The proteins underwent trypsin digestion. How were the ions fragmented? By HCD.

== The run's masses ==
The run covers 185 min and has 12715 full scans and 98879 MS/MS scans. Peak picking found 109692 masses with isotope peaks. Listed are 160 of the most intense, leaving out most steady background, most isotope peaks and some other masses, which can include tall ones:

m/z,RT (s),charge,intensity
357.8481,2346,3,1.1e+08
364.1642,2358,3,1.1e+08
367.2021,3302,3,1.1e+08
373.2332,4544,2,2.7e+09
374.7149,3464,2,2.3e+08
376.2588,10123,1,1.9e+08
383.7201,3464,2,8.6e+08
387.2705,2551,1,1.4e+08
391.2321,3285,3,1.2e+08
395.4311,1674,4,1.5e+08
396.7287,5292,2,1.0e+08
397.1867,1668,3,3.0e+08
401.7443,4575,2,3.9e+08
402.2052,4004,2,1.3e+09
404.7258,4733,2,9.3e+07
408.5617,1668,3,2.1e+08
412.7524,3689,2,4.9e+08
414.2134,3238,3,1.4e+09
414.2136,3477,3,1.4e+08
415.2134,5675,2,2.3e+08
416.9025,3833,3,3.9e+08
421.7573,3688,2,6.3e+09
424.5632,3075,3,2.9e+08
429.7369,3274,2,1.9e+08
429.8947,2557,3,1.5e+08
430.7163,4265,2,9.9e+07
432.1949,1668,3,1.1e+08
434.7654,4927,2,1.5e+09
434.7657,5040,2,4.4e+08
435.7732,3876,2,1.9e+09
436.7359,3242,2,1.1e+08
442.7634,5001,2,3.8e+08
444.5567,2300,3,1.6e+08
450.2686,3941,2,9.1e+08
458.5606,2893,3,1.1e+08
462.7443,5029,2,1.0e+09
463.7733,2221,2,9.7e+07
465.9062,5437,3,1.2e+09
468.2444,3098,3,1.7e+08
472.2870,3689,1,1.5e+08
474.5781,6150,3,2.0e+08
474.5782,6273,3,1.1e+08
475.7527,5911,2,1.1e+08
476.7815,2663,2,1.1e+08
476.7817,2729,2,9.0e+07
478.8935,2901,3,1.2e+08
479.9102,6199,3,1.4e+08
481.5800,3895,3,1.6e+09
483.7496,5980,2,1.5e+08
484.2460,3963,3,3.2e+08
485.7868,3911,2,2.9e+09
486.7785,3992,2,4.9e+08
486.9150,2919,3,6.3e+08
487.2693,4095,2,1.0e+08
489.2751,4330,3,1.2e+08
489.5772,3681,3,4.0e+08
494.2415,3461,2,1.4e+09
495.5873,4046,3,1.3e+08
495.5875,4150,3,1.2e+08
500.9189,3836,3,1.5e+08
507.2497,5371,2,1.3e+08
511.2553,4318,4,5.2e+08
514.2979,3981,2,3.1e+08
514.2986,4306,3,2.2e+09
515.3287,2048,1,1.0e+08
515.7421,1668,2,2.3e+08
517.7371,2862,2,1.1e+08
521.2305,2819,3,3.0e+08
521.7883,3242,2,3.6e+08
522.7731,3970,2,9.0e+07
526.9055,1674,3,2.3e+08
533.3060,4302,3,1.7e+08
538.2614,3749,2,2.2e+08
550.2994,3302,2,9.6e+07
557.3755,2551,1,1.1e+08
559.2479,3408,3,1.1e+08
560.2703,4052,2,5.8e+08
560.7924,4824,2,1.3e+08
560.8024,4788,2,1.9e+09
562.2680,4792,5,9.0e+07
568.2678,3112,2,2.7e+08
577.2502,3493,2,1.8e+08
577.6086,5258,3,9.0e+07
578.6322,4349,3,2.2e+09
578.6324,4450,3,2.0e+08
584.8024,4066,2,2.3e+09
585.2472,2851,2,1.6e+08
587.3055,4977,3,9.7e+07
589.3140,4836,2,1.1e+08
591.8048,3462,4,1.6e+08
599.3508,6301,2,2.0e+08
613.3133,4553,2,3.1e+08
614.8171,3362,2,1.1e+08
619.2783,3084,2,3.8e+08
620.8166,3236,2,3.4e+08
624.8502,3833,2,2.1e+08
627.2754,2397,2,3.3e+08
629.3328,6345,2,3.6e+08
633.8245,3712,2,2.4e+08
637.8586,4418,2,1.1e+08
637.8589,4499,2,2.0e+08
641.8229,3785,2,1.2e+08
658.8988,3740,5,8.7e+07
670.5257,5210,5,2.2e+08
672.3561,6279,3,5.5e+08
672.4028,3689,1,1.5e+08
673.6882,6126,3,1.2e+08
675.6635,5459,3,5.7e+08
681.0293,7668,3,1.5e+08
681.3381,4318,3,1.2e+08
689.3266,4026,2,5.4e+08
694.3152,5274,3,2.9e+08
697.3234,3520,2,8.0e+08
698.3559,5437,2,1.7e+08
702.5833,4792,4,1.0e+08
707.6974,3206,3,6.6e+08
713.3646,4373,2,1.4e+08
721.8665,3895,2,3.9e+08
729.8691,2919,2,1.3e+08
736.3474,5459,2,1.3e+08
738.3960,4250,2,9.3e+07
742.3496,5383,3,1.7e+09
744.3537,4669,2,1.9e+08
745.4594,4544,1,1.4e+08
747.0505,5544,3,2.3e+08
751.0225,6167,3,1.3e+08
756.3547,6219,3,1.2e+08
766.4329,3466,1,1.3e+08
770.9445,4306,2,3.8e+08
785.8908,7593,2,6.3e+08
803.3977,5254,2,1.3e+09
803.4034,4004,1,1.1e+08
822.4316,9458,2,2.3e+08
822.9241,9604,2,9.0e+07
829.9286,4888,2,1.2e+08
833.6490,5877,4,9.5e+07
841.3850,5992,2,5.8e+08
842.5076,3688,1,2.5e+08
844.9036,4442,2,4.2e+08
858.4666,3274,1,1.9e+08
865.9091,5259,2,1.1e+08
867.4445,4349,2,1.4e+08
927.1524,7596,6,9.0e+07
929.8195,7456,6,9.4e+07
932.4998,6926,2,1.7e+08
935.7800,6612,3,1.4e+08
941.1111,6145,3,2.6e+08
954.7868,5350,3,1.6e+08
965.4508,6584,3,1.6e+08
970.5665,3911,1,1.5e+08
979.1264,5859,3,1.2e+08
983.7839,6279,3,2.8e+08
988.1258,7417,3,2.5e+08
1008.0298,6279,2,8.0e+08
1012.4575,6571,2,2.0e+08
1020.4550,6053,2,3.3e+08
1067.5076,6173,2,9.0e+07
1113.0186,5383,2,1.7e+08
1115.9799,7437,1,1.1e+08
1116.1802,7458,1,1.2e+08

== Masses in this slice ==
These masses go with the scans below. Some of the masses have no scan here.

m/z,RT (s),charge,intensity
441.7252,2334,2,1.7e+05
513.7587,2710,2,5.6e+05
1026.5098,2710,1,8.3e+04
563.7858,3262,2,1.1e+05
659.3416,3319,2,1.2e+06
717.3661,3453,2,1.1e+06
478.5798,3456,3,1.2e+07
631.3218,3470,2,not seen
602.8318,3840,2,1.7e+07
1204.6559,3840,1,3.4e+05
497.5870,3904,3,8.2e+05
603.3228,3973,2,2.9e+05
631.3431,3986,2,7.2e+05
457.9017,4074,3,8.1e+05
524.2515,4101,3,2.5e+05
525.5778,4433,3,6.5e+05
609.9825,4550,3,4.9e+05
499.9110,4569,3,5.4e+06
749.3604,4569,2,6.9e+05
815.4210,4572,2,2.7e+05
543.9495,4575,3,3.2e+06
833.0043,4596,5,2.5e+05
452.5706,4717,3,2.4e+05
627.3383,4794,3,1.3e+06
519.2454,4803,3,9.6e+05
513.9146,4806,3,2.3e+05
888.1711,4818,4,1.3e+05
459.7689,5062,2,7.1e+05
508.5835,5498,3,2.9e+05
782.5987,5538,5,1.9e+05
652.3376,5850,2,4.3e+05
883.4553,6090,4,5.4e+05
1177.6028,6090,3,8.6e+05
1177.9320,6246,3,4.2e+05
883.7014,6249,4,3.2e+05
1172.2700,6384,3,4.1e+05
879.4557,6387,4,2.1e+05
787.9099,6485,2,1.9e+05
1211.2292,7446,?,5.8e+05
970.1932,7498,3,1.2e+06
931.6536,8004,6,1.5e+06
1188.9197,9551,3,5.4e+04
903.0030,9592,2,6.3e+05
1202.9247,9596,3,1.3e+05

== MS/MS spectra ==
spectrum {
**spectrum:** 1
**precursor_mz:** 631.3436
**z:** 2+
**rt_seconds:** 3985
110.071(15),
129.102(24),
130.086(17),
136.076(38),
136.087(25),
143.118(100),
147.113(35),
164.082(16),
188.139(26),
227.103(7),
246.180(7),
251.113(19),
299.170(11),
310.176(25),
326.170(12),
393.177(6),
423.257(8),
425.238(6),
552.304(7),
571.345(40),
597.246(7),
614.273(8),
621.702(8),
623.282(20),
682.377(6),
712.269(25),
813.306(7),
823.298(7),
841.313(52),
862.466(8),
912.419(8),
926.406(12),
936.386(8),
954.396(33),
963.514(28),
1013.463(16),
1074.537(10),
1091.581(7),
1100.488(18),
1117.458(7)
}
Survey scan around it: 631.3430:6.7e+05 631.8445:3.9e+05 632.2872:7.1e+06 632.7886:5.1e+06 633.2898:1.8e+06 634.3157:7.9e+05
Identified fragments:
* 147.113 = y(1)
* 246.180 = y(2)
* 571.345 = y(5)
* 862.466 = y(7)
* 963.514 = y(8)
* 1091.581 = y(9)
* 299.170 = b(2)
* 129.102 = y(1)-H2O
* 130.086 = y(1)-NH3
* 682.377 = y(6)-NH3
* 1074.537 = y(9)-NH3
* 143.118 = a(1)
* 227.103 = PE internal
* 326.170 = PEV internal
* 393.177 = QTY internal
* 425.238 = PEVV internal
* 136.076 = imm Y
Best hit: [+57.0215]-LQTYQPEVVK - very likely, 90%

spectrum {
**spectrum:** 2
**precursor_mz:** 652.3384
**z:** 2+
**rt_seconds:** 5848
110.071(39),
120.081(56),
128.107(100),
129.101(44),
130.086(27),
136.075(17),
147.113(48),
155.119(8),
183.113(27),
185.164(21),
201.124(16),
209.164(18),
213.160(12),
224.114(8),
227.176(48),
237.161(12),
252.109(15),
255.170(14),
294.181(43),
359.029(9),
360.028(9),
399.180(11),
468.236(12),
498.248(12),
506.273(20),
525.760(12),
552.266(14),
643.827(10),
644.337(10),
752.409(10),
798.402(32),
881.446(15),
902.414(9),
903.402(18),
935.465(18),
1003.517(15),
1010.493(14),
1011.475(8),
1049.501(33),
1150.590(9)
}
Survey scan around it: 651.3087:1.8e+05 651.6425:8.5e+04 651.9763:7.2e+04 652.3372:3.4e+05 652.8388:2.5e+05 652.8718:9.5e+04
Identified fragments:
* 147.113 = y(1)
* 294.181 = y(2)
* 552.266 = y(4)
* 798.402 = y(6)
* 935.465 = y(7)
* 468.236 = y(7) 2+
* 1049.501 = y(8)
* 255.170 = b(2)
* 506.273 = b(4)
* 752.409 = b(6)
* 881.446 = b(7)
* 1010.493 = b(8)
* 129.101 = y(1)-H2O
* 130.086 = y(1)-NH3
* 237.161 = b(2)-H2O
* 128.107 = a(1)
* 227.176 = a(2)
* 643.827 = parent-NH3 2+
* 224.114 = NH-CO internal
* 252.109 = NH internal
* 399.180 = NHF internal
* 498.248 = VNHF internal
* 110.071 = imm H
* 120.081 = imm F
Best hit: [+42.0106]-LVNHFVEEFK - likely, 80%

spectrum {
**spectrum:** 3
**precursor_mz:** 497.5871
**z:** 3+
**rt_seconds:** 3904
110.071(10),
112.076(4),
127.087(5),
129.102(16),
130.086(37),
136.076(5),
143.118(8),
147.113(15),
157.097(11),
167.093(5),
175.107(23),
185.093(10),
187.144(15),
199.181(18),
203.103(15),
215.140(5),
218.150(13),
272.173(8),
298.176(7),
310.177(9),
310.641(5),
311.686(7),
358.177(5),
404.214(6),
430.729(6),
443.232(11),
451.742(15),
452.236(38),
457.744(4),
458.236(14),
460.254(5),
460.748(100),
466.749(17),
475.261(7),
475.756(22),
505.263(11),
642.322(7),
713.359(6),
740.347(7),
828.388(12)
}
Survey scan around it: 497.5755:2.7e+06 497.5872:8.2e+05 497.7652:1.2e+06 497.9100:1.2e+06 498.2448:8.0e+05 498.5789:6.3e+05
Identified fragments:
* 147.113 = y(1)
* 310.177 = y(2)
* 740.347 = y(6)
* 129.102 = y(1)-H2O
* 130.086 = y(1)-NH3
* 460.254 = b(8)-H2O 2+
* 460.748 = b(8)-NH3 2+
* 167.093 = a(1)
* 110.071 = imm H
* 136.076 = imm Y
Best hit: [+57.0215]-HKLDVTSVEDYK - long shot, 25% / HK[+57.0215]LDVTSVEDYK - long shot, 5% / H[+57.0215]KLDVTSVEDYK - long shot, 5%
The site of the modification is ambiguous.

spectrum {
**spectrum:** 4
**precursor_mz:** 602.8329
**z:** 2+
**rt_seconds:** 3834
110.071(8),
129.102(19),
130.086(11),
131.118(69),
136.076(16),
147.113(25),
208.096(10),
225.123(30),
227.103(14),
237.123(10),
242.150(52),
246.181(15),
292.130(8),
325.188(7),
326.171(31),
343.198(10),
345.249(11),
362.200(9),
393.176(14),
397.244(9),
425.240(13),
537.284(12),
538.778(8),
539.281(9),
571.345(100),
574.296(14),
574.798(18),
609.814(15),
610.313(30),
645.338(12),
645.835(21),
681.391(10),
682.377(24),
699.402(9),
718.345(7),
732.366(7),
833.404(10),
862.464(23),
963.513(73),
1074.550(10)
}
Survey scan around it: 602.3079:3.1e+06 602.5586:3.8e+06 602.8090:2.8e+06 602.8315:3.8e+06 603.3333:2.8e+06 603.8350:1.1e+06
Compared with scan 1, this peptide measures about 57.02 Da lighter. Recurring here: scan 1's y(1), y(2), y(5), y(7) and y(8). Shifted by that mass: that scan's b(2) to 242.150.
Identified fragments:
* 147.113 = y(1)
* 246.181 = y(2)
* 345.249 = y(3)
* 571.345 = y(5)
* 699.402 = y(6)
* 862.464 = y(7)
* 963.513 = y(8)
* 242.150 = b(2)
* 343.198 = b(3)
* 129.102 = y(1)-H2O
* 130.086 = y(1)-NH3
* 681.391 = y(6)-H2O
* 682.377 = y(6)-NH3
* 1074.550 = y(9)-NH3
* 537.284 = y(9)-H2O 2+
* 225.123 = b(2)-NH3
* 325.188 = b(3)-H2O
* 326.171 = b(3)-NH3
* 227.103 = PE internal
* 292.130 = YQ internal
* 393.176 = QTY internal
* 425.240 = PEVV internal
* 136.076 = imm Y
Best hit: LQTYQPEVVK - near certain, 99%

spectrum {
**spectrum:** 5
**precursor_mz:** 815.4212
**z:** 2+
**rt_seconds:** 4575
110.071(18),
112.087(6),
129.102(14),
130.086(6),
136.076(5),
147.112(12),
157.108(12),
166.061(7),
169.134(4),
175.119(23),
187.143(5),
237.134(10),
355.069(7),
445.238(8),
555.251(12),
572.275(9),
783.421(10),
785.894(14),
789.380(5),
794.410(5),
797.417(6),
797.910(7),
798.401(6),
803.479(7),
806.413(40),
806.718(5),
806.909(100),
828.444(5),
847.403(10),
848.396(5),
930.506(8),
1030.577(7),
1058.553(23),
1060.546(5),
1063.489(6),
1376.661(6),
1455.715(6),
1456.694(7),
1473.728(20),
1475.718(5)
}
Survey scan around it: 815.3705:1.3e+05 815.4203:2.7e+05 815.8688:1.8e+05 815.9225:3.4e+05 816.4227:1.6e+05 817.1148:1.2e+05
Identified fragments:
* 175.119 = y(1)
* 572.275 = y(5)
* 847.403 = y(7)
* 1063.489 = y(9)
* 1376.661 = y(12)
* 1473.728 = y(13)
* 783.421 = b(7)
* 930.506 = b(8)
* 1058.553 = b(9)
* 1455.715 = b(13)
* 157.108 = y(1)-H2O
* 555.251 = y(5)-NH3
* 1456.694 = y(13)-NH3
* 237.134 = b(2)-NH3
* 806.413 = parent-H2O 2+
* 806.909 = parent-NH3 2+
* 112.087 = imm R-NH3
Best hit: RPSLLSEFQPGNER - near certain, 99%

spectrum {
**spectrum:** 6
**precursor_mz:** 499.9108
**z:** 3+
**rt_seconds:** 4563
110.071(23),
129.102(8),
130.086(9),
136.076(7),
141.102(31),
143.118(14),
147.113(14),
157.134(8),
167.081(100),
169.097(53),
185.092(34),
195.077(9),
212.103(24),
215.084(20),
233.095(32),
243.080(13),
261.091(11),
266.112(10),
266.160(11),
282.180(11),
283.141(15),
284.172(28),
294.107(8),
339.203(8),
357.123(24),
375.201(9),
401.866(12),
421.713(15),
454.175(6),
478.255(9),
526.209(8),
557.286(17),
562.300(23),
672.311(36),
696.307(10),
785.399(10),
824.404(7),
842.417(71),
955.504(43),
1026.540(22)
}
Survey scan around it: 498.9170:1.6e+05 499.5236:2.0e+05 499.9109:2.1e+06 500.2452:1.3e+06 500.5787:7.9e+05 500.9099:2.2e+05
Identified fragments:
* 147.113 = y(1)
* 284.172 = y(2)
* 557.286 = y(4)
* 672.311 = y(5)
* 785.399 = y(6)
* 842.417 = y(7)
* 421.713 = y(7) 2+
* 955.504 = y(8)
* 478.255 = y(8) 2+
* 1026.540 = y(9)
* 562.300 = y(10) 2+
* 375.201 = y(10) 3+
* 261.091 = b(2)
* 129.102 = y(1)-H2O
* 130.086 = y(1)-NH3
* 266.160 = y(2)-H2O
* 824.404 = y(7)-H2O
* 243.080 = b(2)-H2O
* 357.123 = b(3)-H2O
* 454.175 = b(4)-H2O
* 696.307 = b(7)-NH3
* 233.095 = a(2)
* 141.102 = PA-CO internal
* 169.097 = PA internal
* 212.103 = NP internal
* 282.180 = PAL internal
* 283.141 = NPA internal
* 339.203 = PALG internal
* 526.209 = DC[+57.0215]LH internal
* 110.071 = imm H
Best hit: EMNPALGIDC[+57.0215]LHK - near certain, 99%

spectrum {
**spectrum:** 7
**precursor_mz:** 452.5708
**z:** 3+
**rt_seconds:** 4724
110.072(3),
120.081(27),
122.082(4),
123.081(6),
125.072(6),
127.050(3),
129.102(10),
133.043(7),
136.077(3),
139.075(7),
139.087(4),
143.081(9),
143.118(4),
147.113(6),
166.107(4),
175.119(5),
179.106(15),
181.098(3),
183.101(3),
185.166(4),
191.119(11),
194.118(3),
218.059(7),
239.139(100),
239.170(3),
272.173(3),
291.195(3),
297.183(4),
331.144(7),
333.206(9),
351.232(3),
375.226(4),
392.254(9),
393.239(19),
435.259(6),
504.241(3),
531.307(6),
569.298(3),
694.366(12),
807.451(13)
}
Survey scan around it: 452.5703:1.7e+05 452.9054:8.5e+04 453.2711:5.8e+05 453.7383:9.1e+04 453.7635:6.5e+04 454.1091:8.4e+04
Identified fragments:
* 175.119 = y(1)
* 272.173 = y(2)
* 531.307 = y(4)
* 694.366 = y(5)
* 807.451 = y(6)
* 569.298 = y(9) 2+
* 191.119 = a(2)
* 331.144 = C[+57.0215]GI internal
* 120.081 = imm F
* 133.043 = imm C(cam)
* 136.077 = imm Y
Best hit: AFC[+57.0215]GILYMKPR - near certain, 99%

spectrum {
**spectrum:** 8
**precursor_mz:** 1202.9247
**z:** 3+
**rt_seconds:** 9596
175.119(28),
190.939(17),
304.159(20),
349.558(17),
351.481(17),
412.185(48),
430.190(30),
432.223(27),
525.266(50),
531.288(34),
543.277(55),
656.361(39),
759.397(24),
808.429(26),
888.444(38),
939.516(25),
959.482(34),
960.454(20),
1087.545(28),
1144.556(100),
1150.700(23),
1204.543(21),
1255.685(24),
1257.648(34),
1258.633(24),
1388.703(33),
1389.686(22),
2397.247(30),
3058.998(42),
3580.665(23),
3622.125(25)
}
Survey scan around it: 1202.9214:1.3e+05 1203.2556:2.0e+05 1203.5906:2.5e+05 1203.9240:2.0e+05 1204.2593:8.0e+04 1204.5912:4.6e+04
Identified fragments:
* 175.119 = y(1)
* 304.159 = y(2)
* 432.223 = y(3)
* 531.288 = y(4)
* 759.397 = y(6)
* 888.444 = y(7)
* 959.482 = y(8)
* 1087.545 = y(9)
* 1144.556 = y(10)
* 1257.648 = y(11)
* 1388.703 = y(12)
* 430.190 = b(5)
* 543.277 = b(6)
* 656.361 = b(7)
* 1255.685 = b(13)
* 412.185 = b(5)-H2O
* 525.266 = b(6)-H2O
* 939.516 = b(10)-H2O
Best hit: [+42.0106]-ASGATILSTLANLEGEETFEAAMLGQAEEVVQER - toss-up, 40%

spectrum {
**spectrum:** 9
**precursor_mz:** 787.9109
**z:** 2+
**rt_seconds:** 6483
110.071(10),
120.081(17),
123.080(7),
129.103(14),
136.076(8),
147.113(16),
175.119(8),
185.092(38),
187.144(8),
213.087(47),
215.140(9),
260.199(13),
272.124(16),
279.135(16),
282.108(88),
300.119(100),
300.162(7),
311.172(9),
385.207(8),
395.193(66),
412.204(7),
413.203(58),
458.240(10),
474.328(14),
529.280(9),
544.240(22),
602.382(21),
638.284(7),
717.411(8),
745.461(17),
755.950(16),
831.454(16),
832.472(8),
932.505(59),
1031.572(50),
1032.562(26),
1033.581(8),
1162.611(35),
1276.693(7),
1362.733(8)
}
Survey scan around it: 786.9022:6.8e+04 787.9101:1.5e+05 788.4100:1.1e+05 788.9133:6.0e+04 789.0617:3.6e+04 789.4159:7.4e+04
Identified fragments:
* 147.113 = y(1)
* 260.199 = y(2)
* 474.328 = y(4)
* 602.382 = y(6)
* 717.411 = y(7)
* 831.454 = y(8)
* 932.505 = y(9)
* 1031.572 = y(10)
* 1162.611 = y(11)
* 1362.733 = y(13)
* 213.087 = b(2)
* 300.119 = b(3)
* 413.203 = b(4)
* 544.240 = b(5)
* 129.103 = y(1)-H2O
* 458.240 = y(9)-NH3 2+
* 282.108 = b(3)-H2O
* 395.193 = b(4)-H2O
* 185.092 = a(2)
* 272.124 = a(3)
* 385.207 = a(4)
* 187.144 = TI-CO internal
* 215.140 = TI internal
Best hit: [+26.0157]-DASLMVTNDGATILK - very likely, 90%

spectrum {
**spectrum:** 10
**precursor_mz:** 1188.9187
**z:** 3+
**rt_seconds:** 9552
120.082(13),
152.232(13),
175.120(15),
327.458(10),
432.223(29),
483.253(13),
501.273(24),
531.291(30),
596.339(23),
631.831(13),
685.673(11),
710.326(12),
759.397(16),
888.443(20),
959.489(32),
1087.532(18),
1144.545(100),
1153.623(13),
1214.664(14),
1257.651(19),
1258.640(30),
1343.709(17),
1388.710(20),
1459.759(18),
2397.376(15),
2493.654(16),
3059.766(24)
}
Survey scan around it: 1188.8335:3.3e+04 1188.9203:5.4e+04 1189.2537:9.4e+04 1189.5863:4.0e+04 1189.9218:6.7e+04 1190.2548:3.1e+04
Identified fragments:
* 175.120 = y(1)
* 432.223 = y(3)
* 531.291 = y(4)
* 759.397 = y(6)
* 888.443 = y(7)
* 959.489 = y(8)
* 1087.532 = y(9)
* 1144.545 = y(10)
* 1257.651 = y(11)
* 1388.710 = y(12)
* 501.273 = b(6)
* 483.253 = b(6)-H2O
* 596.339 = b(7)-H2O
* 120.082 = imm F
Best hit: ASGATILSTLANLEGEETFEAAMLGQAEEVVQER - very likely, 90%

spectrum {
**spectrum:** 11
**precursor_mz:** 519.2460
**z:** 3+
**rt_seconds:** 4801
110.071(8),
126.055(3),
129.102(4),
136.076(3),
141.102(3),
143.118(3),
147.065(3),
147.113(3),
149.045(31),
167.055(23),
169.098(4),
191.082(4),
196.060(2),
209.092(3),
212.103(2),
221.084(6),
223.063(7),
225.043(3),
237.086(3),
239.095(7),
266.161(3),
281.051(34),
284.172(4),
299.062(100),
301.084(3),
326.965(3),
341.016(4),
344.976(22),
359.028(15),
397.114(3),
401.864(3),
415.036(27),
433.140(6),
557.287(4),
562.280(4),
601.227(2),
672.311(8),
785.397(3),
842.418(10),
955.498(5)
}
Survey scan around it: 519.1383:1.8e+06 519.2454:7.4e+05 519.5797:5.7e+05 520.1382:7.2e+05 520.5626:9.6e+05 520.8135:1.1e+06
Identified fragments:
* 147.113 = y(1)
* 284.172 = y(2)
* 557.287 = y(4)
* 672.311 = y(5)
* 785.397 = y(6)
* 842.418 = y(7)
* 955.498 = y(8)
* 433.140 = b(3)
* 601.227 = b(5)
* 129.102 = y(1)-H2O
* 266.161 = y(2)-H2O
* 301.084 = b(2)-H2O
* 110.071 = imm H
Best hit: [+42.0106]-EM[+15.9949]NPALGIDC[+57.0215]LHK - toss-up, 40%

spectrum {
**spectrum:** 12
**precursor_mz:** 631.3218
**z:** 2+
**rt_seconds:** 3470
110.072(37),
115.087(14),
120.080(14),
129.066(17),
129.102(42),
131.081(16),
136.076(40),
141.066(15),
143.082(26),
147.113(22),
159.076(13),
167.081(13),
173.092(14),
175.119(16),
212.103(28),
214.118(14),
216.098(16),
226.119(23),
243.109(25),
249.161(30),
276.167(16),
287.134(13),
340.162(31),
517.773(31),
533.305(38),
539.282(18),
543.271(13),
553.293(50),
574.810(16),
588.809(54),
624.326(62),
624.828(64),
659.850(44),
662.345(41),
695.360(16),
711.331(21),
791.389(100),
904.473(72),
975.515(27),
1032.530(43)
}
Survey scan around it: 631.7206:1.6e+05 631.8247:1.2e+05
Identified fragments:
* 175.119 = y(1)
* 276.167 = y(2)
* 533.305 = y(5)
* 662.345 = y(6)
* 791.389 = y(7)
* 904.473 = y(8)
* 975.515 = y(9)
* 1032.530 = y(10)
* 159.076 = b(2)
* 287.134 = b(4)
* 141.066 = b(2)-H2O
* 212.103 = b(3)-H2O
* 340.162 = b(5)-H2O
* 711.331 = b(8)-H2O
* 131.081 = a(2)
* 129.066 = AG internal
* 173.092 = TA internal
Best hit: GTAGAIQ[+0.9840]EGSITR - near certain, 99%

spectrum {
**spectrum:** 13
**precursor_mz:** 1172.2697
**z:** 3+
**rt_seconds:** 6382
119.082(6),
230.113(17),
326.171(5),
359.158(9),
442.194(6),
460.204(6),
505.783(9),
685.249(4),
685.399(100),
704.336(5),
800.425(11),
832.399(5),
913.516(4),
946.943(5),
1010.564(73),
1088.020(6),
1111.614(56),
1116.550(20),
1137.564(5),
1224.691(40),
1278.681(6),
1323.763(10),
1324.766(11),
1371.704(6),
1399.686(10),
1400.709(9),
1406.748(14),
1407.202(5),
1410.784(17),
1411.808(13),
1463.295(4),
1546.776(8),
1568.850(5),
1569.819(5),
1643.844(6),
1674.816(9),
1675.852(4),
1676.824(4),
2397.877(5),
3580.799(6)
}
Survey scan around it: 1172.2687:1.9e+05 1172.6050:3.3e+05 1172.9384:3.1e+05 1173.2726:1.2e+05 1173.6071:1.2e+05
Identified fragments:
* 685.399 = y(6)
* 800.425 = y(7)
* 913.516 = y(8)
* 1010.564 = y(9)
* 505.783 = y(9) 2+
* 1111.614 = y(10)
* 1224.691 = y(11)
* 1323.763 = y(12)
* 1410.784 = y(13)
* 1568.850 = y(15)
* 230.113 = b(2)
* 359.158 = b(3)
* 460.204 = b(4)
* 704.336 = b(6)
* 832.399 = b(7)
* 1116.550 = b(9)
* 1399.686 = b(12)
* 1546.776 = b(13)
* 1674.816 = b(14)
* 1569.819 = y(29)-H2O 2+
* 442.194 = b(4)-H2O
* 1088.020 = b(20)-NH3 2+
* 1137.564 = b(21)-NH3 2+
* 1407.202 = b(26)-NH3 2+
* 1371.704 = a(12)
* 326.171 = PLD internal
* 1324.766 = y(12) isotope
Best hit: TQETMLQQRPSVFQGTNGTSVITPLDPTAQLR - near certain, 99%

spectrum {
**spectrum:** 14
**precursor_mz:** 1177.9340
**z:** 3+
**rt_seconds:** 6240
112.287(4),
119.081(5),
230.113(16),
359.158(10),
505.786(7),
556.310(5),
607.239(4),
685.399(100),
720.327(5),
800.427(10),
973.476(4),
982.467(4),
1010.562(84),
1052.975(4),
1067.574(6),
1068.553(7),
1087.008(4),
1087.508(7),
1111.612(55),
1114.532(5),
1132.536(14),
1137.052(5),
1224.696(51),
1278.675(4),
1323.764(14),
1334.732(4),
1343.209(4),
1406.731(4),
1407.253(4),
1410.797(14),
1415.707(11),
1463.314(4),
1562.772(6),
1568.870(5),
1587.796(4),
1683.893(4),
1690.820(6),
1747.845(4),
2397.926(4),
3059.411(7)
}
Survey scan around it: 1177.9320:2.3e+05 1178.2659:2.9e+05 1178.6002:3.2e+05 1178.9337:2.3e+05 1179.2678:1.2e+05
Relative to scan 13, the neutral mass is about 16.99 Da heavier. Recurring here: scan 13's y(7), y(9), y(9) 2+, y(10), y(11), y(12), y(13) and y(15).
Identified fragments:
* 685.399 = y(6)
* 800.427 = y(7)
* 1010.562 = y(9)
* 505.786 = y(9) 2+
* 1111.612 = y(10)
* 556.310 = y(10) 2+
* 1224.696 = y(11)
* 1323.764 = y(12)
* 1410.797 = y(13)
* 1568.870 = y(15)
* 1683.893 = y(16)
* 1278.675 = y(24) 2+
* 1406.731 = y(26) 2+
* 230.113 = b(2)
* 359.158 = b(3)
* 607.239 = b(5)
* 720.327 = b(6)
* 1132.536 = b(9)
* 1415.707 = b(12)
* 1562.772 = b(13)
* 1690.820 = b(14)
* 1747.845 = b(15)
* 982.467 = b(17) 2+
* 1114.532 = b(9)-H2O
* 1052.975 = b(19)-NH3 2+
Best hit: TQETM[+15.9949]LQQRPSVFQGTN[+0.9840]GTSVITPLDPTAQLR - near certain, 99%

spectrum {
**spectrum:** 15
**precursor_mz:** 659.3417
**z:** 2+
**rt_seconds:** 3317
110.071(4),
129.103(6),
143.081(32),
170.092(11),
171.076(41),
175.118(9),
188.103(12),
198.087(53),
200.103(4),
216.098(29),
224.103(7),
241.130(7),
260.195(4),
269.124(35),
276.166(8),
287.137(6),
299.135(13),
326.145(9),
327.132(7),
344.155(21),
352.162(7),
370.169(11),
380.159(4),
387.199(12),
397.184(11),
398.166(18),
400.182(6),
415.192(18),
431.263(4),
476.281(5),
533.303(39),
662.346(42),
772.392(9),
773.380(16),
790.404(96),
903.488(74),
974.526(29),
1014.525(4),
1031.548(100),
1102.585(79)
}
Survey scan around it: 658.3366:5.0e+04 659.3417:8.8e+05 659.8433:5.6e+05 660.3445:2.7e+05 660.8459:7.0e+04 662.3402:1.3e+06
Relative to scan 12, the neutral mass is about 56.04 Da heavier. Recurring here: scan 12's y(1), y(2), y(5) and y(6). Shifted by that mass: that scan's y(9) to 1031.548 (y(10) here).
Identified fragments:
* 175.118 = y(1)
* 276.166 = y(2)
* 476.281 = y(4)
* 533.303 = y(5)
* 662.346 = y(6)
* 790.404 = y(7)
* 903.488 = y(8)
* 974.526 = y(9)
* 1031.548 = y(10)
* 1102.585 = y(11)
* 216.098 = b(2)
* 287.137 = b(3)
* 344.155 = b(4)
* 415.192 = b(5)
* 772.392 = y(7)-H2O
* 773.380 = y(7)-NH3
* 1014.525 = y(10)-NH3
* 198.087 = b(2)-H2O
* 269.124 = b(3)-H2O
* 326.145 = b(4)-H2O
* 397.184 = b(5)-H2O
* 188.103 = a(2)
* 387.199 = a(5)
* 200.103 = AGA internal
Best hit: [+57.0215]-GTAGAIQEGSITR - toss-up, 50%

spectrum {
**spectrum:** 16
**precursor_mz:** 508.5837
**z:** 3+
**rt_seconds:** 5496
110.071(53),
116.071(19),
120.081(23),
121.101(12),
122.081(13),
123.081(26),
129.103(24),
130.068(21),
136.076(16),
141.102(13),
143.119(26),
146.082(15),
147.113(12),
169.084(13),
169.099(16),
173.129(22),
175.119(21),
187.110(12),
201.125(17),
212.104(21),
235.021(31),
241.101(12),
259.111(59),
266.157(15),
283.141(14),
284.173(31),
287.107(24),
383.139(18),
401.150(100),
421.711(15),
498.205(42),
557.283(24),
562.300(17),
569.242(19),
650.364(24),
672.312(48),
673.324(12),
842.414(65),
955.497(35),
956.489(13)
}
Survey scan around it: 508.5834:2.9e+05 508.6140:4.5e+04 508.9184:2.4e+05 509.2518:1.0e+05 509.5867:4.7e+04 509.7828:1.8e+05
Compared with scan 6, this peptide measures about 26.02 Da heavier. The peaks in common include that scan's y(1), y(2), y(4), y(5), y(7), y(7) 2+, y(8) and y(10) 2+. Shifted by that mass: that scan's b(2) to 287.107.
Identified fragments:
* 147.113 = y(1)
* 284.173 = y(2)
* 557.283 = y(4)
* 672.312 = y(5)
* 842.414 = y(7)
* 421.711 = y(7) 2+
* 955.497 = y(8)
* 562.300 = y(10) 2+
* 287.107 = b(2)
* 401.150 = b(3)
* 498.205 = b(4)
* 569.242 = b(5)
* 129.103 = y(1)-H2O
* 383.139 = b(3)-H2O
* 259.111 = a(2)
* 212.104 = NP internal
* 283.141 = NPA internal
* 110.071 = imm H
Best hit: [+26.0157]-EMNPALGIDC[+57.0215]LHK - very likely, 85%

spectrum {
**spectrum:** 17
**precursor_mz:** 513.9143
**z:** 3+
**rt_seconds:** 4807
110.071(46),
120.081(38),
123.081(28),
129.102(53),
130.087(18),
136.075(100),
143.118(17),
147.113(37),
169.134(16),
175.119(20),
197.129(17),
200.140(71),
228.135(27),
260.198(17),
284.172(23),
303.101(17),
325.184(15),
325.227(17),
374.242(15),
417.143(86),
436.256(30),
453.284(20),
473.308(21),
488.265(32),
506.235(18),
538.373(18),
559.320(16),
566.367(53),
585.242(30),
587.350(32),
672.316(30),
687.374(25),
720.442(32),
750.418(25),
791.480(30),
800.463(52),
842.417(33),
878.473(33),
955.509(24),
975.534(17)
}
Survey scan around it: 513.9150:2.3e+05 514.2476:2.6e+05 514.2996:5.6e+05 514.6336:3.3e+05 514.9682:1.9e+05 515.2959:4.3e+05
Relative to scan 16, this peptide measures about 15.99 Da heavier. Recurring here: that scan's y(1), y(2), y(5), y(7) and y(8). Moved by the same mass: that scan's b(2) to 303.101, b(3) to 417.143, b(5) to 585.242.
Identified fragments:
* 147.113 = y(1)
* 284.172 = y(2)
* 672.316 = y(5)
* 842.417 = y(7)
* 955.509 = y(8)
* 303.101 = b(2)
* 417.143 = b(3)
* 585.242 = b(5)
* 129.102 = y(1)-H2O
* 130.087 = y(1)-NH3
* 110.071 = imm H
Best hit: [+26.0157]-EM[+15.9949]NPALGIDC[+57.0215]LHK - very likely, 90%

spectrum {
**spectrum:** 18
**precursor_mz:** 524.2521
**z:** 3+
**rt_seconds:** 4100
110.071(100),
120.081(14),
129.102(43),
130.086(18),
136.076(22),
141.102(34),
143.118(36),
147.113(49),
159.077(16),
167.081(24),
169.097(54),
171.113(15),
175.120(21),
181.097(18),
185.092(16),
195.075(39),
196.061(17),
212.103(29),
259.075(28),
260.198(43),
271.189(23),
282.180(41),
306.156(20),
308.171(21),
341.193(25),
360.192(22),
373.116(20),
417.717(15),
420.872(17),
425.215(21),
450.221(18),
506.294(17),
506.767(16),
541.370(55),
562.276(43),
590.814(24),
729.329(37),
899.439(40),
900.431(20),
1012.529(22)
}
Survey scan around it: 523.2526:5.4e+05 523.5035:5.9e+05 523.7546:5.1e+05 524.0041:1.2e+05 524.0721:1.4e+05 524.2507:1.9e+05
Identified fragments:
* 147.113 = y(1)
* 341.193 = y(2)
* 899.439 = y(7)
* 450.221 = y(7) 2+
* 1012.529 = y(8)
* 506.767 = y(8) 2+
* 590.814 = y(10) 2+
* 729.329 = b(7)
* 129.102 = y(1)-H2O
* 130.086 = y(1)-NH3
* 259.075 = b(2)-H2O
* 373.116 = b(3)-H2O
* 282.180 = PAL internal
* 110.071 = imm H
Best hit: EM[+15.9949]NPALGIDC[+57.0215]LH[+57.0215]K - very likely, 90%

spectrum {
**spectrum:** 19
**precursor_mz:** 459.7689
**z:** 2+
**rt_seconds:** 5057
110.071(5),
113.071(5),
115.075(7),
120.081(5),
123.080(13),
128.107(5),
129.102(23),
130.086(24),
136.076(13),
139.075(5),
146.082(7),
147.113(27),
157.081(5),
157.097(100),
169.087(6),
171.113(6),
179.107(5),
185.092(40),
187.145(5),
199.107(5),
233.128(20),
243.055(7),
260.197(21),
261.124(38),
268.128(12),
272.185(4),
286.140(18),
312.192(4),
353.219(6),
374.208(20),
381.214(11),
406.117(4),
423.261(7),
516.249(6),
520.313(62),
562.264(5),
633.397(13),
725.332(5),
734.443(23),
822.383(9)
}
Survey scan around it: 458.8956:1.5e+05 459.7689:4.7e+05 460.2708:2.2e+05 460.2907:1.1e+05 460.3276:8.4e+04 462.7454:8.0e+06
Identified fragments:
* 147.113 = y(1)
* 260.197 = y(2)
* 423.261 = y(3)
* 520.313 = y(4)
* 633.397 = y(5)
* 734.443 = y(6)
* 185.092 = b(2)
* 286.140 = b(3)
* 129.102 = y(1)-H2O
* 130.086 = y(1)-NH3
* 268.128 = b(3)-H2O
* 381.214 = b(4)-H2O
* 157.097 = a(2)
* 233.128 = PY-CO internal
* 261.124 = PY internal
* 312.192 = TLP internal
* 374.208 = LPY internal
* 136.076 = imm Y
Best hit: [+26.0157]-SATLPYIK - likely, 80%

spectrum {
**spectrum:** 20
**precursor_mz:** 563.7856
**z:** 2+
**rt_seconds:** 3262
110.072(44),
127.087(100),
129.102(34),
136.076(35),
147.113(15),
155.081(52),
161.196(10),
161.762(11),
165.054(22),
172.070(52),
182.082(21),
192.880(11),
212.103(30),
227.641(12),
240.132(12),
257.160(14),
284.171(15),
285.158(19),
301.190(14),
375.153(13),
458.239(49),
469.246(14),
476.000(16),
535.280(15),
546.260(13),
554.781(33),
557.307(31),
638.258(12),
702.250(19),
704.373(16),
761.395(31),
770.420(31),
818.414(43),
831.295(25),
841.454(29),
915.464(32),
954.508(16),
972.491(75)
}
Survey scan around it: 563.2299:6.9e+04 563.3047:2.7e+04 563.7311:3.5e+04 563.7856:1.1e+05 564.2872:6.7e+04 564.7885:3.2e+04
Identified fragments:
* 147.113 = y(1)
* 301.190 = y(3)
* 557.307 = y(6)
* 704.373 = y(7)
* 761.395 = y(8)
* 818.414 = y(9)
* 915.464 = y(10)
* 458.239 = y(10) 2+
* 972.491 = y(11)
* 535.280 = y(12) 2+
* 155.081 = b(2)
* 212.103 = b(3)
* 129.102 = y(1)-H2O
* 127.087 = a(2)
* 554.781 = parent-H2O 2+
Best hit: GPGPGGFGAQGPK - near certain, 99%

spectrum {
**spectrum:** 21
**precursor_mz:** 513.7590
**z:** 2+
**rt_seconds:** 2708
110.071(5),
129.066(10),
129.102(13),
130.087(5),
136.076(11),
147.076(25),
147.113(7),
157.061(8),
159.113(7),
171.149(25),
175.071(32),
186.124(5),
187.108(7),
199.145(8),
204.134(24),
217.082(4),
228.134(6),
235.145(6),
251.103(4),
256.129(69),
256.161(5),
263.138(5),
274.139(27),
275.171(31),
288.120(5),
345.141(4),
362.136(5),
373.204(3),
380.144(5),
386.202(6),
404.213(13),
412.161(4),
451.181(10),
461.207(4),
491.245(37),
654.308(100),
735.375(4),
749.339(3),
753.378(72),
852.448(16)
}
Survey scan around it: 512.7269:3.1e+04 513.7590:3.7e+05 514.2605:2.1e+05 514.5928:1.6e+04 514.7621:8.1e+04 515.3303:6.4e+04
Identified fragments:
* 147.113 = y(1)
* 204.134 = y(2)
* 275.171 = y(3)
* 404.213 = y(4)
* 491.245 = y(5)
* 654.308 = y(6)
* 753.378 = y(7)
* 852.448 = y(8)
* 175.071 = b(2)
* 274.139 = b(3)
* 373.204 = b(4)
* 129.102 = y(1)-H2O
* 130.087 = y(1)-NH3
* 186.124 = y(2)-H2O
* 187.108 = y(2)-NH3
* 386.202 = y(4)-H2O
* 157.061 = b(2)-H2O
* 256.129 = b(3)-H2O
* 147.076 = a(2)
* 129.066 = AG internal
* 171.149 = VV-CO internal
* 199.145 = VV internal
* 217.082 = SE internal
* 235.145 = VY-CO internal
* 251.103 = YS internal
* 263.138 = VY internal
* 288.120 = SEA internal
* 345.141 = SEAG internal
* 362.136 = YSE-H2O internal
* 380.144 = YSE internal
* 451.181 = YSEA internal
* 136.076 = imm Y
Best hit: SSVVYSEAGK - near certain, 99%

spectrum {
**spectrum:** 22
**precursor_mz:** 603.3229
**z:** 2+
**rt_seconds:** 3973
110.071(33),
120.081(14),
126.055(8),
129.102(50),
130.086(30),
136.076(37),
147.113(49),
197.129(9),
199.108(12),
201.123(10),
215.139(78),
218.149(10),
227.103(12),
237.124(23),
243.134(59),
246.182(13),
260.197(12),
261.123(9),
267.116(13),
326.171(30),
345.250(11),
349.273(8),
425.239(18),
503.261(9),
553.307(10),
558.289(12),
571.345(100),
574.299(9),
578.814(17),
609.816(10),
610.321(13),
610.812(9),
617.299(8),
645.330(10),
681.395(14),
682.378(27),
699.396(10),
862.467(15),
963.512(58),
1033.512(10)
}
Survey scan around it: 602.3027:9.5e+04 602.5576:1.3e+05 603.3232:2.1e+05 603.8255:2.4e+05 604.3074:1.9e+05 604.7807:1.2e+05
Against scan 4, this peptide measures about 0.98 Da heavier. The peaks in common include that scan's y(1), y(2), y(3), y(5), y(7) and y(8). Shifted by that mass: that scan's b(2) to 243.134.
Identified fragments:
* 147.113 = y(1)
* 246.182 = y(2)
* 345.250 = y(3)
* 571.345 = y(5)
* 862.467 = y(7)
* 963.512 = y(8)
* 243.134 = b(2)
* 129.102 = y(1)-H2O
* 130.086 = y(1)-NH3
* 681.395 = y(6)-H2O
* 682.378 = y(6)-NH3
* 326.171 = b(3)-H2O
* 617.299 = b(5)-H2O
* 215.139 = a(2)
* 199.108 = PE-CO internal
* 227.103 = PE internal
* 425.239 = PEVV internal
* 136.076 = imm Y
Best hit: LQ[+0.9840]TYQPEVVK - near certain, 98%

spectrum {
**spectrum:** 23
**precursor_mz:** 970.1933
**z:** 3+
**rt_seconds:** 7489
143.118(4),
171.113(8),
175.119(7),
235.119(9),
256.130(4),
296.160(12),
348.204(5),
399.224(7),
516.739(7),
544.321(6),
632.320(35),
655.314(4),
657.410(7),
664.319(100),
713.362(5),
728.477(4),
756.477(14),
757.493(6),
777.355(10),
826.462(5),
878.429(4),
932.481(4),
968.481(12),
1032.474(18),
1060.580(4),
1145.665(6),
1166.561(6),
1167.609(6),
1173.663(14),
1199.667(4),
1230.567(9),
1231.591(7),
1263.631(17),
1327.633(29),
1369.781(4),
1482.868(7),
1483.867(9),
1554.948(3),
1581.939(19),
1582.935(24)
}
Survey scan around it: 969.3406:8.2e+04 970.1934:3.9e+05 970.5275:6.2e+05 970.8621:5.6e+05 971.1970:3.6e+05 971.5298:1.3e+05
Identified fragments:
* 175.119 = y(1)
* 777.355 = y(7)
* 1032.474 = y(10)
* 516.739 = y(10) 2+
* 1230.567 = y(12)
* 1327.633 = y(13)
* 664.319 = y(13) 2+
* 171.113 = b(2)
* 399.224 = b(4)
* 826.462 = b(8)
* 1060.580 = b(10)
* 1173.663 = b(11)
* 1369.781 = b(13)
* 1482.868 = b(14)
* 1581.939 = b(15)
* 713.362 = y(7)-CH4SO
* 968.481 = y(10)-CH4SO
* 1263.631 = y(13)-CH4SO
* 632.320 = y(13)-CH4SO 2+
* 655.314 = y(13)-H2O 2+
* 143.118 = a(2)
* 1145.665 = a(11)
* 235.119 = PH internal
* 256.130 = TPG internal
* 296.160 = PPT internal
* 348.204 = PHL internal
* 544.321 = PHLPV internal
* 657.410 = PHLPVL internal
* 1483.867 = b(14) isotope
* 1582.935 = b(15) isotope
Best hit: GIIDLSQVPHLPVLVPPTPGTPATAM[+15.9949]DR - very likely, 90%

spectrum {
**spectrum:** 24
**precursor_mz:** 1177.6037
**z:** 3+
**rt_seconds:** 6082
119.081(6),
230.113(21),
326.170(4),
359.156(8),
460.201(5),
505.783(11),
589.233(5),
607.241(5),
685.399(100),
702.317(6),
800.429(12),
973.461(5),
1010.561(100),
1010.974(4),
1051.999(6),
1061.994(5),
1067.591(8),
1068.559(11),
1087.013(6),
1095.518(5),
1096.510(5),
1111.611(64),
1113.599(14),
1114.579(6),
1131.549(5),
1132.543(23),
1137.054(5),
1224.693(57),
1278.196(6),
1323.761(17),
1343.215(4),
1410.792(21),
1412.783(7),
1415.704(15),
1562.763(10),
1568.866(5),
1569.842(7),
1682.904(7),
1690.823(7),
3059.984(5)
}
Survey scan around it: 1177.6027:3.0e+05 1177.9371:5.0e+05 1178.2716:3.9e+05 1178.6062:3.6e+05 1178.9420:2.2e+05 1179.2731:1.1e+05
Against scan 14, this peptide measures about 0.99 Da lighter. Shared peaks include that scan's y(7), y(9), y(9) 2+, y(10), y(11), y(12), y(13) and y(15). Shifted by that mass, divided by the ion's charge: that scan's y(16) to 1682.904, y(24) 2+ to 1278.196.
Identified fragments:
* 685.399 = y(6)
* 800.429 = y(7)
* 1010.561 = y(9)
* 505.783 = y(9) 2+
* 1111.611 = y(10)
* 1224.693 = y(11)
* 1323.761 = y(12)
* 1410.792 = y(13)
* 1568.866 = y(15)
* 1682.904 = y(16)
* 1278.196 = y(24) 2+
* 230.113 = b(2)
* 359.156 = b(3)
* 460.201 = b(4)
* 607.241 = b(5)
* 1132.543 = b(9)
* 1415.704 = b(12)
* 1562.763 = b(13)
* 1690.823 = b(14)
* 589.233 = b(5)-H2O
* 702.317 = b(6)-H2O
* 973.461 = b(17)-NH3 2+
* 1051.999 = b(19)-H2O 2+
* 1095.518 = b(20)-H2O 2+
* 326.170 = PLD internal
Best hit: TQETM[+15.9949]LQQRPSVFQGTNGTSVITPLDPTAQLR - near certain, 99%

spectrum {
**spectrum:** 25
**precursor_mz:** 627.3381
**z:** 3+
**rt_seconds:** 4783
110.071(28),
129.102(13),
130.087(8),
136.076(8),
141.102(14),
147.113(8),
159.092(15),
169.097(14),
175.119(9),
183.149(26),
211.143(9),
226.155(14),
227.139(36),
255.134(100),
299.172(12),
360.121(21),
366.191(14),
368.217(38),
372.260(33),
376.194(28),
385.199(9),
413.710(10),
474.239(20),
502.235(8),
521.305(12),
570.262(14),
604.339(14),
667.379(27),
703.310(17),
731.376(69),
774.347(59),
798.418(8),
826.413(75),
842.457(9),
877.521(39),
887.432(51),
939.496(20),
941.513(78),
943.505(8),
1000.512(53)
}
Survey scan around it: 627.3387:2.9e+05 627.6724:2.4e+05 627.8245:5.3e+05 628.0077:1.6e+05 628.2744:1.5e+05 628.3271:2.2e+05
Identified fragments:
* 147.113 = y(1)
* 372.260 = y(3)
* 731.376 = y(6)
* 366.191 = y(6) 2+
* 941.513 = y(8)
* 169.097 = b(2)
* 521.305 = b(6)
* 826.413 = b(9)
* 939.496 = b(10)
* 129.102 = y(1)-H2O
* 130.087 = y(1)-NH3
* 667.379 = y(6)-CH4SO
* 798.418 = y(15)-NH3 2+
* 604.339 = b(7)-H2O
* 141.102 = a(2)
* 360.121 = PM[+15.9949]D internal
* 502.235 = PVTM[+15.9949]G internal
* 570.262 = PLPM[+15.9949]D internal
Best hit: APVGPVTM[+15.9949]GLPLPM[+15.9949]DPKK - very likely, 90%

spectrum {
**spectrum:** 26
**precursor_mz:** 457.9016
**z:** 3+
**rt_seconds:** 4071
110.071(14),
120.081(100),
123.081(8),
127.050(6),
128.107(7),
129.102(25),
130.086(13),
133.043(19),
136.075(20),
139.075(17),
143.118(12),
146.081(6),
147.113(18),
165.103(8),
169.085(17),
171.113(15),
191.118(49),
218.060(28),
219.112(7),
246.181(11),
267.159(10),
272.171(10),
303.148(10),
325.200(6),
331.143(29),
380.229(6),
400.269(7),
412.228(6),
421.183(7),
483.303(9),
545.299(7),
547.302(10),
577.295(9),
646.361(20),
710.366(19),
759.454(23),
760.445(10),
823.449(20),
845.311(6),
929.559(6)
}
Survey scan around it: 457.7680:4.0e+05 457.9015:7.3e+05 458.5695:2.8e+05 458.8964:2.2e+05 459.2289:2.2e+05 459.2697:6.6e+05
Compared with scan 7, the neutral mass is about 15.99 Da heavier. Shared peaks include that scan's y(2). Moved by the same mass, divided by the ion's charge: that scan's y(4) to 547.302, y(5) to 710.366, y(6) to 823.449, y(9) 2+ to 577.295.
Identified fragments:
* 272.171 = y(2)
* 400.269 = y(3)
* 547.302 = y(4)
* 710.366 = y(5)
* 823.449 = y(6)
* 412.228 = y(6) 2+
* 577.295 = y(9) 2+
* 219.112 = b(2)
* 483.303 = y(4)-CH4SO
* 759.454 = y(6)-CH4SO
* 380.229 = y(6)-CH4SO 2+
* 929.559 = y(8)-CH4SO
* 545.299 = y(9)-CH4SO 2+
* 191.118 = a(2)
* 143.118 = GI-CO internal
* 171.113 = GI internal
* 218.060 = C[+57.0215]G internal
* 331.143 = C[+57.0215]GI internal
* 120.081 = imm F
* 133.043 = imm C(cam)
* 136.075 = imm Y
Best hit: AFC[+57.0215]GILYM[+15.9949]KPR - near certain, 99%

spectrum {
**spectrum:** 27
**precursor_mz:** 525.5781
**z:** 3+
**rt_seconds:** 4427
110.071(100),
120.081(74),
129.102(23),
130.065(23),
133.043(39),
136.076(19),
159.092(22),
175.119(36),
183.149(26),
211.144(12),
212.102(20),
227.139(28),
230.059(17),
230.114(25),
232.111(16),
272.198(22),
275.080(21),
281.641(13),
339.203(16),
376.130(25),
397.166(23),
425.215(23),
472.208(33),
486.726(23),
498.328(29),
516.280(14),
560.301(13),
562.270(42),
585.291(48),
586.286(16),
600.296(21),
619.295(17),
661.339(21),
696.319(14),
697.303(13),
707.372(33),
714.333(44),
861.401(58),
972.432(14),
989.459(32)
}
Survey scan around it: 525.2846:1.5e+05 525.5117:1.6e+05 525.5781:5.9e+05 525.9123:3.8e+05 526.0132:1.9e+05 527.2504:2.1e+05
Identified fragments:
* 175.119 = y(1)
* 472.208 = y(3)
* 585.291 = y(4)
* 989.459 = y(7)
* 600.296 = y(9) 2+
* 275.080 = b(2)
* 376.130 = b(3)
* 714.333 = b(6)
* 861.401 = b(7)
* 486.726 = y(7)-NH3 2+
* 696.319 = b(6)-H2O
* 697.303 = b(6)-NH3
* 972.432 = b(8)-H2O
* 133.043 = a(1)
* 183.149 = PL-CO internal
* 211.144 = PL internal
* 339.203 = PLQ internal
* 110.071 = imm H
* 120.081 = imm F
Best hit: C[+57.0215]NTPLQFELC[+57.0215]HR - near certain, 99%

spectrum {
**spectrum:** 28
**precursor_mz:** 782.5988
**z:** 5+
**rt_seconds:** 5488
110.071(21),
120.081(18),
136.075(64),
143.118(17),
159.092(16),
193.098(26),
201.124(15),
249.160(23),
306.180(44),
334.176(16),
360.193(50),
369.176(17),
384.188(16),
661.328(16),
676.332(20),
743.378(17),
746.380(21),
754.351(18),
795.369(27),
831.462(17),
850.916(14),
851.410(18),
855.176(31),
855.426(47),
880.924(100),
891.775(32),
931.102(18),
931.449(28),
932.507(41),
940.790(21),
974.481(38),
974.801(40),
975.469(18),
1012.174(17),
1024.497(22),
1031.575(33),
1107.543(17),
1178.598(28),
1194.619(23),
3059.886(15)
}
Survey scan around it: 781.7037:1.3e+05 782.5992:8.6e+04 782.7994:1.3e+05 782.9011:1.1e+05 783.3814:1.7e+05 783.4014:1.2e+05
Identified fragments:
* 746.380 = y(8)
* 1194.619 = y(12)
* 743.378 = y(15) 2+
* 931.449 = y(19) 2+
* 891.775 = y(26) 3+
* 940.790 = y(27) 3+
* 974.481 = y(28) 3+
* 1012.174 = y(29) 3+
* 1107.543 = y(32) 3+
* 1178.598 = b(34) 3+
* 360.193 = b(3)-H2O
* 384.188 = PGTQ internal
* 110.071 = imm H
* 120.081 = imm F
* 136.075 = imm Y
Best hit: ITYIPGTQITFPPRPYNSASMSPGHPTHLAAAASAER selected as M+1 - very likely, 90%

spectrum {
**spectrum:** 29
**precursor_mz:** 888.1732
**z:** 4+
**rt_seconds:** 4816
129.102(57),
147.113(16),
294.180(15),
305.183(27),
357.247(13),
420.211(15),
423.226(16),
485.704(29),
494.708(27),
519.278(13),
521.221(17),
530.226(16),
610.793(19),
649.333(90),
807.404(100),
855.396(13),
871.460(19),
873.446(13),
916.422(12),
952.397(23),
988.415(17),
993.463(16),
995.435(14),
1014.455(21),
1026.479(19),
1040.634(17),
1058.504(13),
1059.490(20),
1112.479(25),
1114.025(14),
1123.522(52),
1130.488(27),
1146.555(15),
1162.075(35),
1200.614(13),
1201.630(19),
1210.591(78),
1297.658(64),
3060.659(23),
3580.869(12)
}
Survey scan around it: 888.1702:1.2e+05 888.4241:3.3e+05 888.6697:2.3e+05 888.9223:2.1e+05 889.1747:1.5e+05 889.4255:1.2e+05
Identified fragments: -
Best hit: no reliable match

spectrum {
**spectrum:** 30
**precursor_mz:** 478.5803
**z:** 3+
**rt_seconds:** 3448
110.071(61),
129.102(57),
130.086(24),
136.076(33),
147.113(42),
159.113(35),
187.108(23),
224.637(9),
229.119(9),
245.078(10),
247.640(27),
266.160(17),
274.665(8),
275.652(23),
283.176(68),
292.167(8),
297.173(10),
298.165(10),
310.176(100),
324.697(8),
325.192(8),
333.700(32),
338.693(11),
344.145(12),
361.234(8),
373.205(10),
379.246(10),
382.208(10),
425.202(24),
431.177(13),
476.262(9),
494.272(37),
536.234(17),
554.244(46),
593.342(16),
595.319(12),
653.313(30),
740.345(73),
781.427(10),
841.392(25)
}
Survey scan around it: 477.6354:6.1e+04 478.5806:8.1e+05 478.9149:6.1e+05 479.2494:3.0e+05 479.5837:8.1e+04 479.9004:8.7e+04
Identified fragments:
* 147.113 = y(1)
* 310.176 = y(2)
* 425.202 = y(3)
* 554.244 = y(4)
* 653.313 = y(5)
* 740.345 = y(6)
* 841.392 = y(7)
* 266.160 = b(2)
* 379.246 = b(3)
* 494.272 = b(4)
* 247.640 = b(4) 2+
* 593.342 = b(5)
* 297.173 = b(5) 2+
* 781.427 = b(7)
* 129.102 = y(1)-H2O
* 130.086 = y(1)-NH3
* 292.167 = y(2)-H2O
* 536.234 = y(4)-H2O
* 361.234 = b(3)-H2O
* 476.262 = b(4)-H2O
* 338.693 = b(6)-H2O 2+
* 382.208 = b(7)-H2O 2+
* 159.113 = SV-CO internal
* 187.108 = SV internal
* 229.119 = LD internal
* 245.078 = ED internal
* 344.145 = VED internal
* 431.177 = SVED internal
* 110.071 = imm H
* 136.076 = imm Y
Best hit: HKLDVTSVEDYK - near certain, 99%

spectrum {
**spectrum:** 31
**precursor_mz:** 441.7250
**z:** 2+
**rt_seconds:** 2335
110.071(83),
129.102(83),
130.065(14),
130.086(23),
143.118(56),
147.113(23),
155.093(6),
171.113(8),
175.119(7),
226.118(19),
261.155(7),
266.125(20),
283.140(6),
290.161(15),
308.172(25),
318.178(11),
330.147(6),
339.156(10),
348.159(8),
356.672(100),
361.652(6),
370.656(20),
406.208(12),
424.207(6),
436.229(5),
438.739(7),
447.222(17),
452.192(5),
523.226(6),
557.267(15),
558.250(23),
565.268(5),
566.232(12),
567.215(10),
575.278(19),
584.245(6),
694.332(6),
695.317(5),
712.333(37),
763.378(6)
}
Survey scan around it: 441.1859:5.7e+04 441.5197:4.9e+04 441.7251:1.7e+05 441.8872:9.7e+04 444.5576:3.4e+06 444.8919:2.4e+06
Identified fragments:
* 147.113 = y(1)
* 261.155 = y(2)
* 318.178 = y(3)
* 447.222 = y(4)
* 575.278 = y(5)
* 712.333 = y(6)
* 356.672 = y(6) 2+
* 406.208 = y(7) 2+
* 171.113 = b(2)
* 308.172 = b(3)
* 436.229 = b(4)
* 565.268 = b(5)
* 283.140 = b(5) 2+
* 129.102 = y(1)-H2O
* 130.086 = y(1)-NH3
* 557.267 = y(5)-H2O
* 558.250 = y(5)-NH3
* 694.332 = y(6)-H2O
* 695.317 = y(6)-NH3
* 348.159 = y(6)-NH3 2+
* 290.161 = b(3)-H2O
* 143.118 = a(2)
* 266.125 = HQ internal
* 452.192 = HQEG internal
* 110.071 = imm H
Best hit: AVHQEGNK - near certain, 99%

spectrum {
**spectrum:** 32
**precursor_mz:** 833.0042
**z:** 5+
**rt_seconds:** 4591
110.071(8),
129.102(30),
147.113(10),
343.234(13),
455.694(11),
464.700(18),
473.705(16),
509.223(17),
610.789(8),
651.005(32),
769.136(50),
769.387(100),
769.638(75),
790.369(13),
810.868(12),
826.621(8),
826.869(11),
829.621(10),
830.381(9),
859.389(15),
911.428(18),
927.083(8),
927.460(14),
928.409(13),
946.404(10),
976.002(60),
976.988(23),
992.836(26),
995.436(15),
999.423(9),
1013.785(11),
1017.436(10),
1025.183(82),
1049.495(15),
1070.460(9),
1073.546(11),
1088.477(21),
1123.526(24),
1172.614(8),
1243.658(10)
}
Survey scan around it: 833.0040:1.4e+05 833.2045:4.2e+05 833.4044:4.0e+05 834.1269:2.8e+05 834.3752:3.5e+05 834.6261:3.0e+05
Identified fragments:
* 147.113 = y(1)
* 343.234 = y(3)
* 1073.546 = y(10)
* 1172.614 = y(11)
* 1243.658 = y(12)
* 976.002 = y(19) 2+
* 651.005 = y(19) 3+
* 992.836 = y(28) 3+
* 1025.183 = y(29) 3+
* 946.404 = b(8)
* 473.705 = b(8) 2+
* 1017.436 = b(9)
* 509.223 = b(9) 2+
* 1088.477 = b(10)
* 129.102 = y(1)-H2O
* 464.700 = b(8)-H2O 2+
* 999.423 = b(9)-H2O
* 1070.460 = b(10)-H2O
Best hit: EEKEEETAAAPPVEEGEEQKPPAAEELAVDTGKAEEPVK - very likely, 90%

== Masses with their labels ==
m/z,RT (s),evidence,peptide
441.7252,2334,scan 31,AVHQEGNK
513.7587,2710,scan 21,SSVVYSEAGK
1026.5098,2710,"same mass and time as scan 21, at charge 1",SSVVYSEAGK
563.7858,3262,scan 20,GPGPGGFGAQGPK
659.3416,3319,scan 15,[+57.0215]-GTAGAIQEGSITR (uncertain)
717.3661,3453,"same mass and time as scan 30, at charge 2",HKLDVTSVEDYK
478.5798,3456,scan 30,HKLDVTSVEDYK
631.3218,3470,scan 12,GTAGAIQ[+0.9840]EGSITR
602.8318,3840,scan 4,LQTYQPEVVK
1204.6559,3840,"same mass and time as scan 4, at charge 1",LQTYQPEVVK
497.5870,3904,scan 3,[+57.0215]-HKLDVTSVEDYK (only a guess)
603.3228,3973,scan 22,LQ[+0.9840]TYQPEVVK
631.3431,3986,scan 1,[+57.0215]-LQTYQPEVVK
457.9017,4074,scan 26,AFC[+57.0215]GILYM[+15.9949]KPR
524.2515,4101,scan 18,EM[+15.9949]NPALGIDC[+57.0215]LH[+57.0215]K
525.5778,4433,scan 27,C[+57.0215]NTPLQFELC[+57.0215]HR
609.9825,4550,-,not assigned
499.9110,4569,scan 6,EMNPALGIDC[+57.0215]LHK
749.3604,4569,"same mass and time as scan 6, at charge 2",EMNPALGIDC[+57.0215]LHK
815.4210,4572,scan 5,RPSLLSEFQPGNER
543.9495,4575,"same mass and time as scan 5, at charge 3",RPSLLSEFQPGNER
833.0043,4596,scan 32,EEKEEETAAAPPVEEGEEQKPPAAEELAVDTGKAEEPVK
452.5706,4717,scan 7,AFC[+57.0215]GILYMKPR
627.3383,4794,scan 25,APVGPVTM[+15.9949]GLPLPM[+15.9949]DPKK
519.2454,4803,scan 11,[+42.0106]-EM[+15.9949]NPALGIDC[+57.0215]LHK (only a guess)
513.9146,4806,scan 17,[+26.0157]-EM[+15.9949]NPALGIDC[+57.0215]LHK
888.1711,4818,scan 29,not assigned
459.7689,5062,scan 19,[+26.0157]-SATLPYIK (uncertain)
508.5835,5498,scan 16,[+26.0157]-EMNPALGIDC[+57.0215]LHK
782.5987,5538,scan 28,ITYIPGTQITFPPRPYNSASMSPGHPTHLAAAASAER selected as M+1
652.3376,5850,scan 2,[+42.0106]-LVNHFVEEFK (uncertain)
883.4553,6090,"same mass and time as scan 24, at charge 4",TQETM[+15.9949]LQQRPSVFQGTNGTSVITPLDPTAQLR
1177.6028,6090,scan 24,TQETM[+15.9949]LQQRPSVFQGTNGTSVITPLDPTAQLR
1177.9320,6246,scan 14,TQETM[+15.9949]LQQRPSVFQGTN[+0.9840]GTSVITPLDPTAQLR
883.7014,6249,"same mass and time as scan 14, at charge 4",TQETM[+15.9949]LQQRPSVFQGTN[+0.9840]GTSVITPLDPTAQLR
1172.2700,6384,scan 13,TQETMLQQRPSVFQGTNGTSVITPLDPTAQLR
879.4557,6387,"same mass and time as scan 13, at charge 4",TQETMLQQRPSVFQGTNGTSVITPLDPTAQLR
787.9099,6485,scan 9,[+26.0157]-DASLMVTNDGATILK
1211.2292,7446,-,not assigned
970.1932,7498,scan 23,GIIDLSQVPHLPVLVPPTPGTPATAM[+15.9949]DR
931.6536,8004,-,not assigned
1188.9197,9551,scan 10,ASGATILSTLANLEGEETFEAAMLGQAEEVVQER
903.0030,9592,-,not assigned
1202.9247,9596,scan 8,[+42.0106]-ASGATILSTLANLEGEETFEAAMLGQAEEVVQER (only a guess)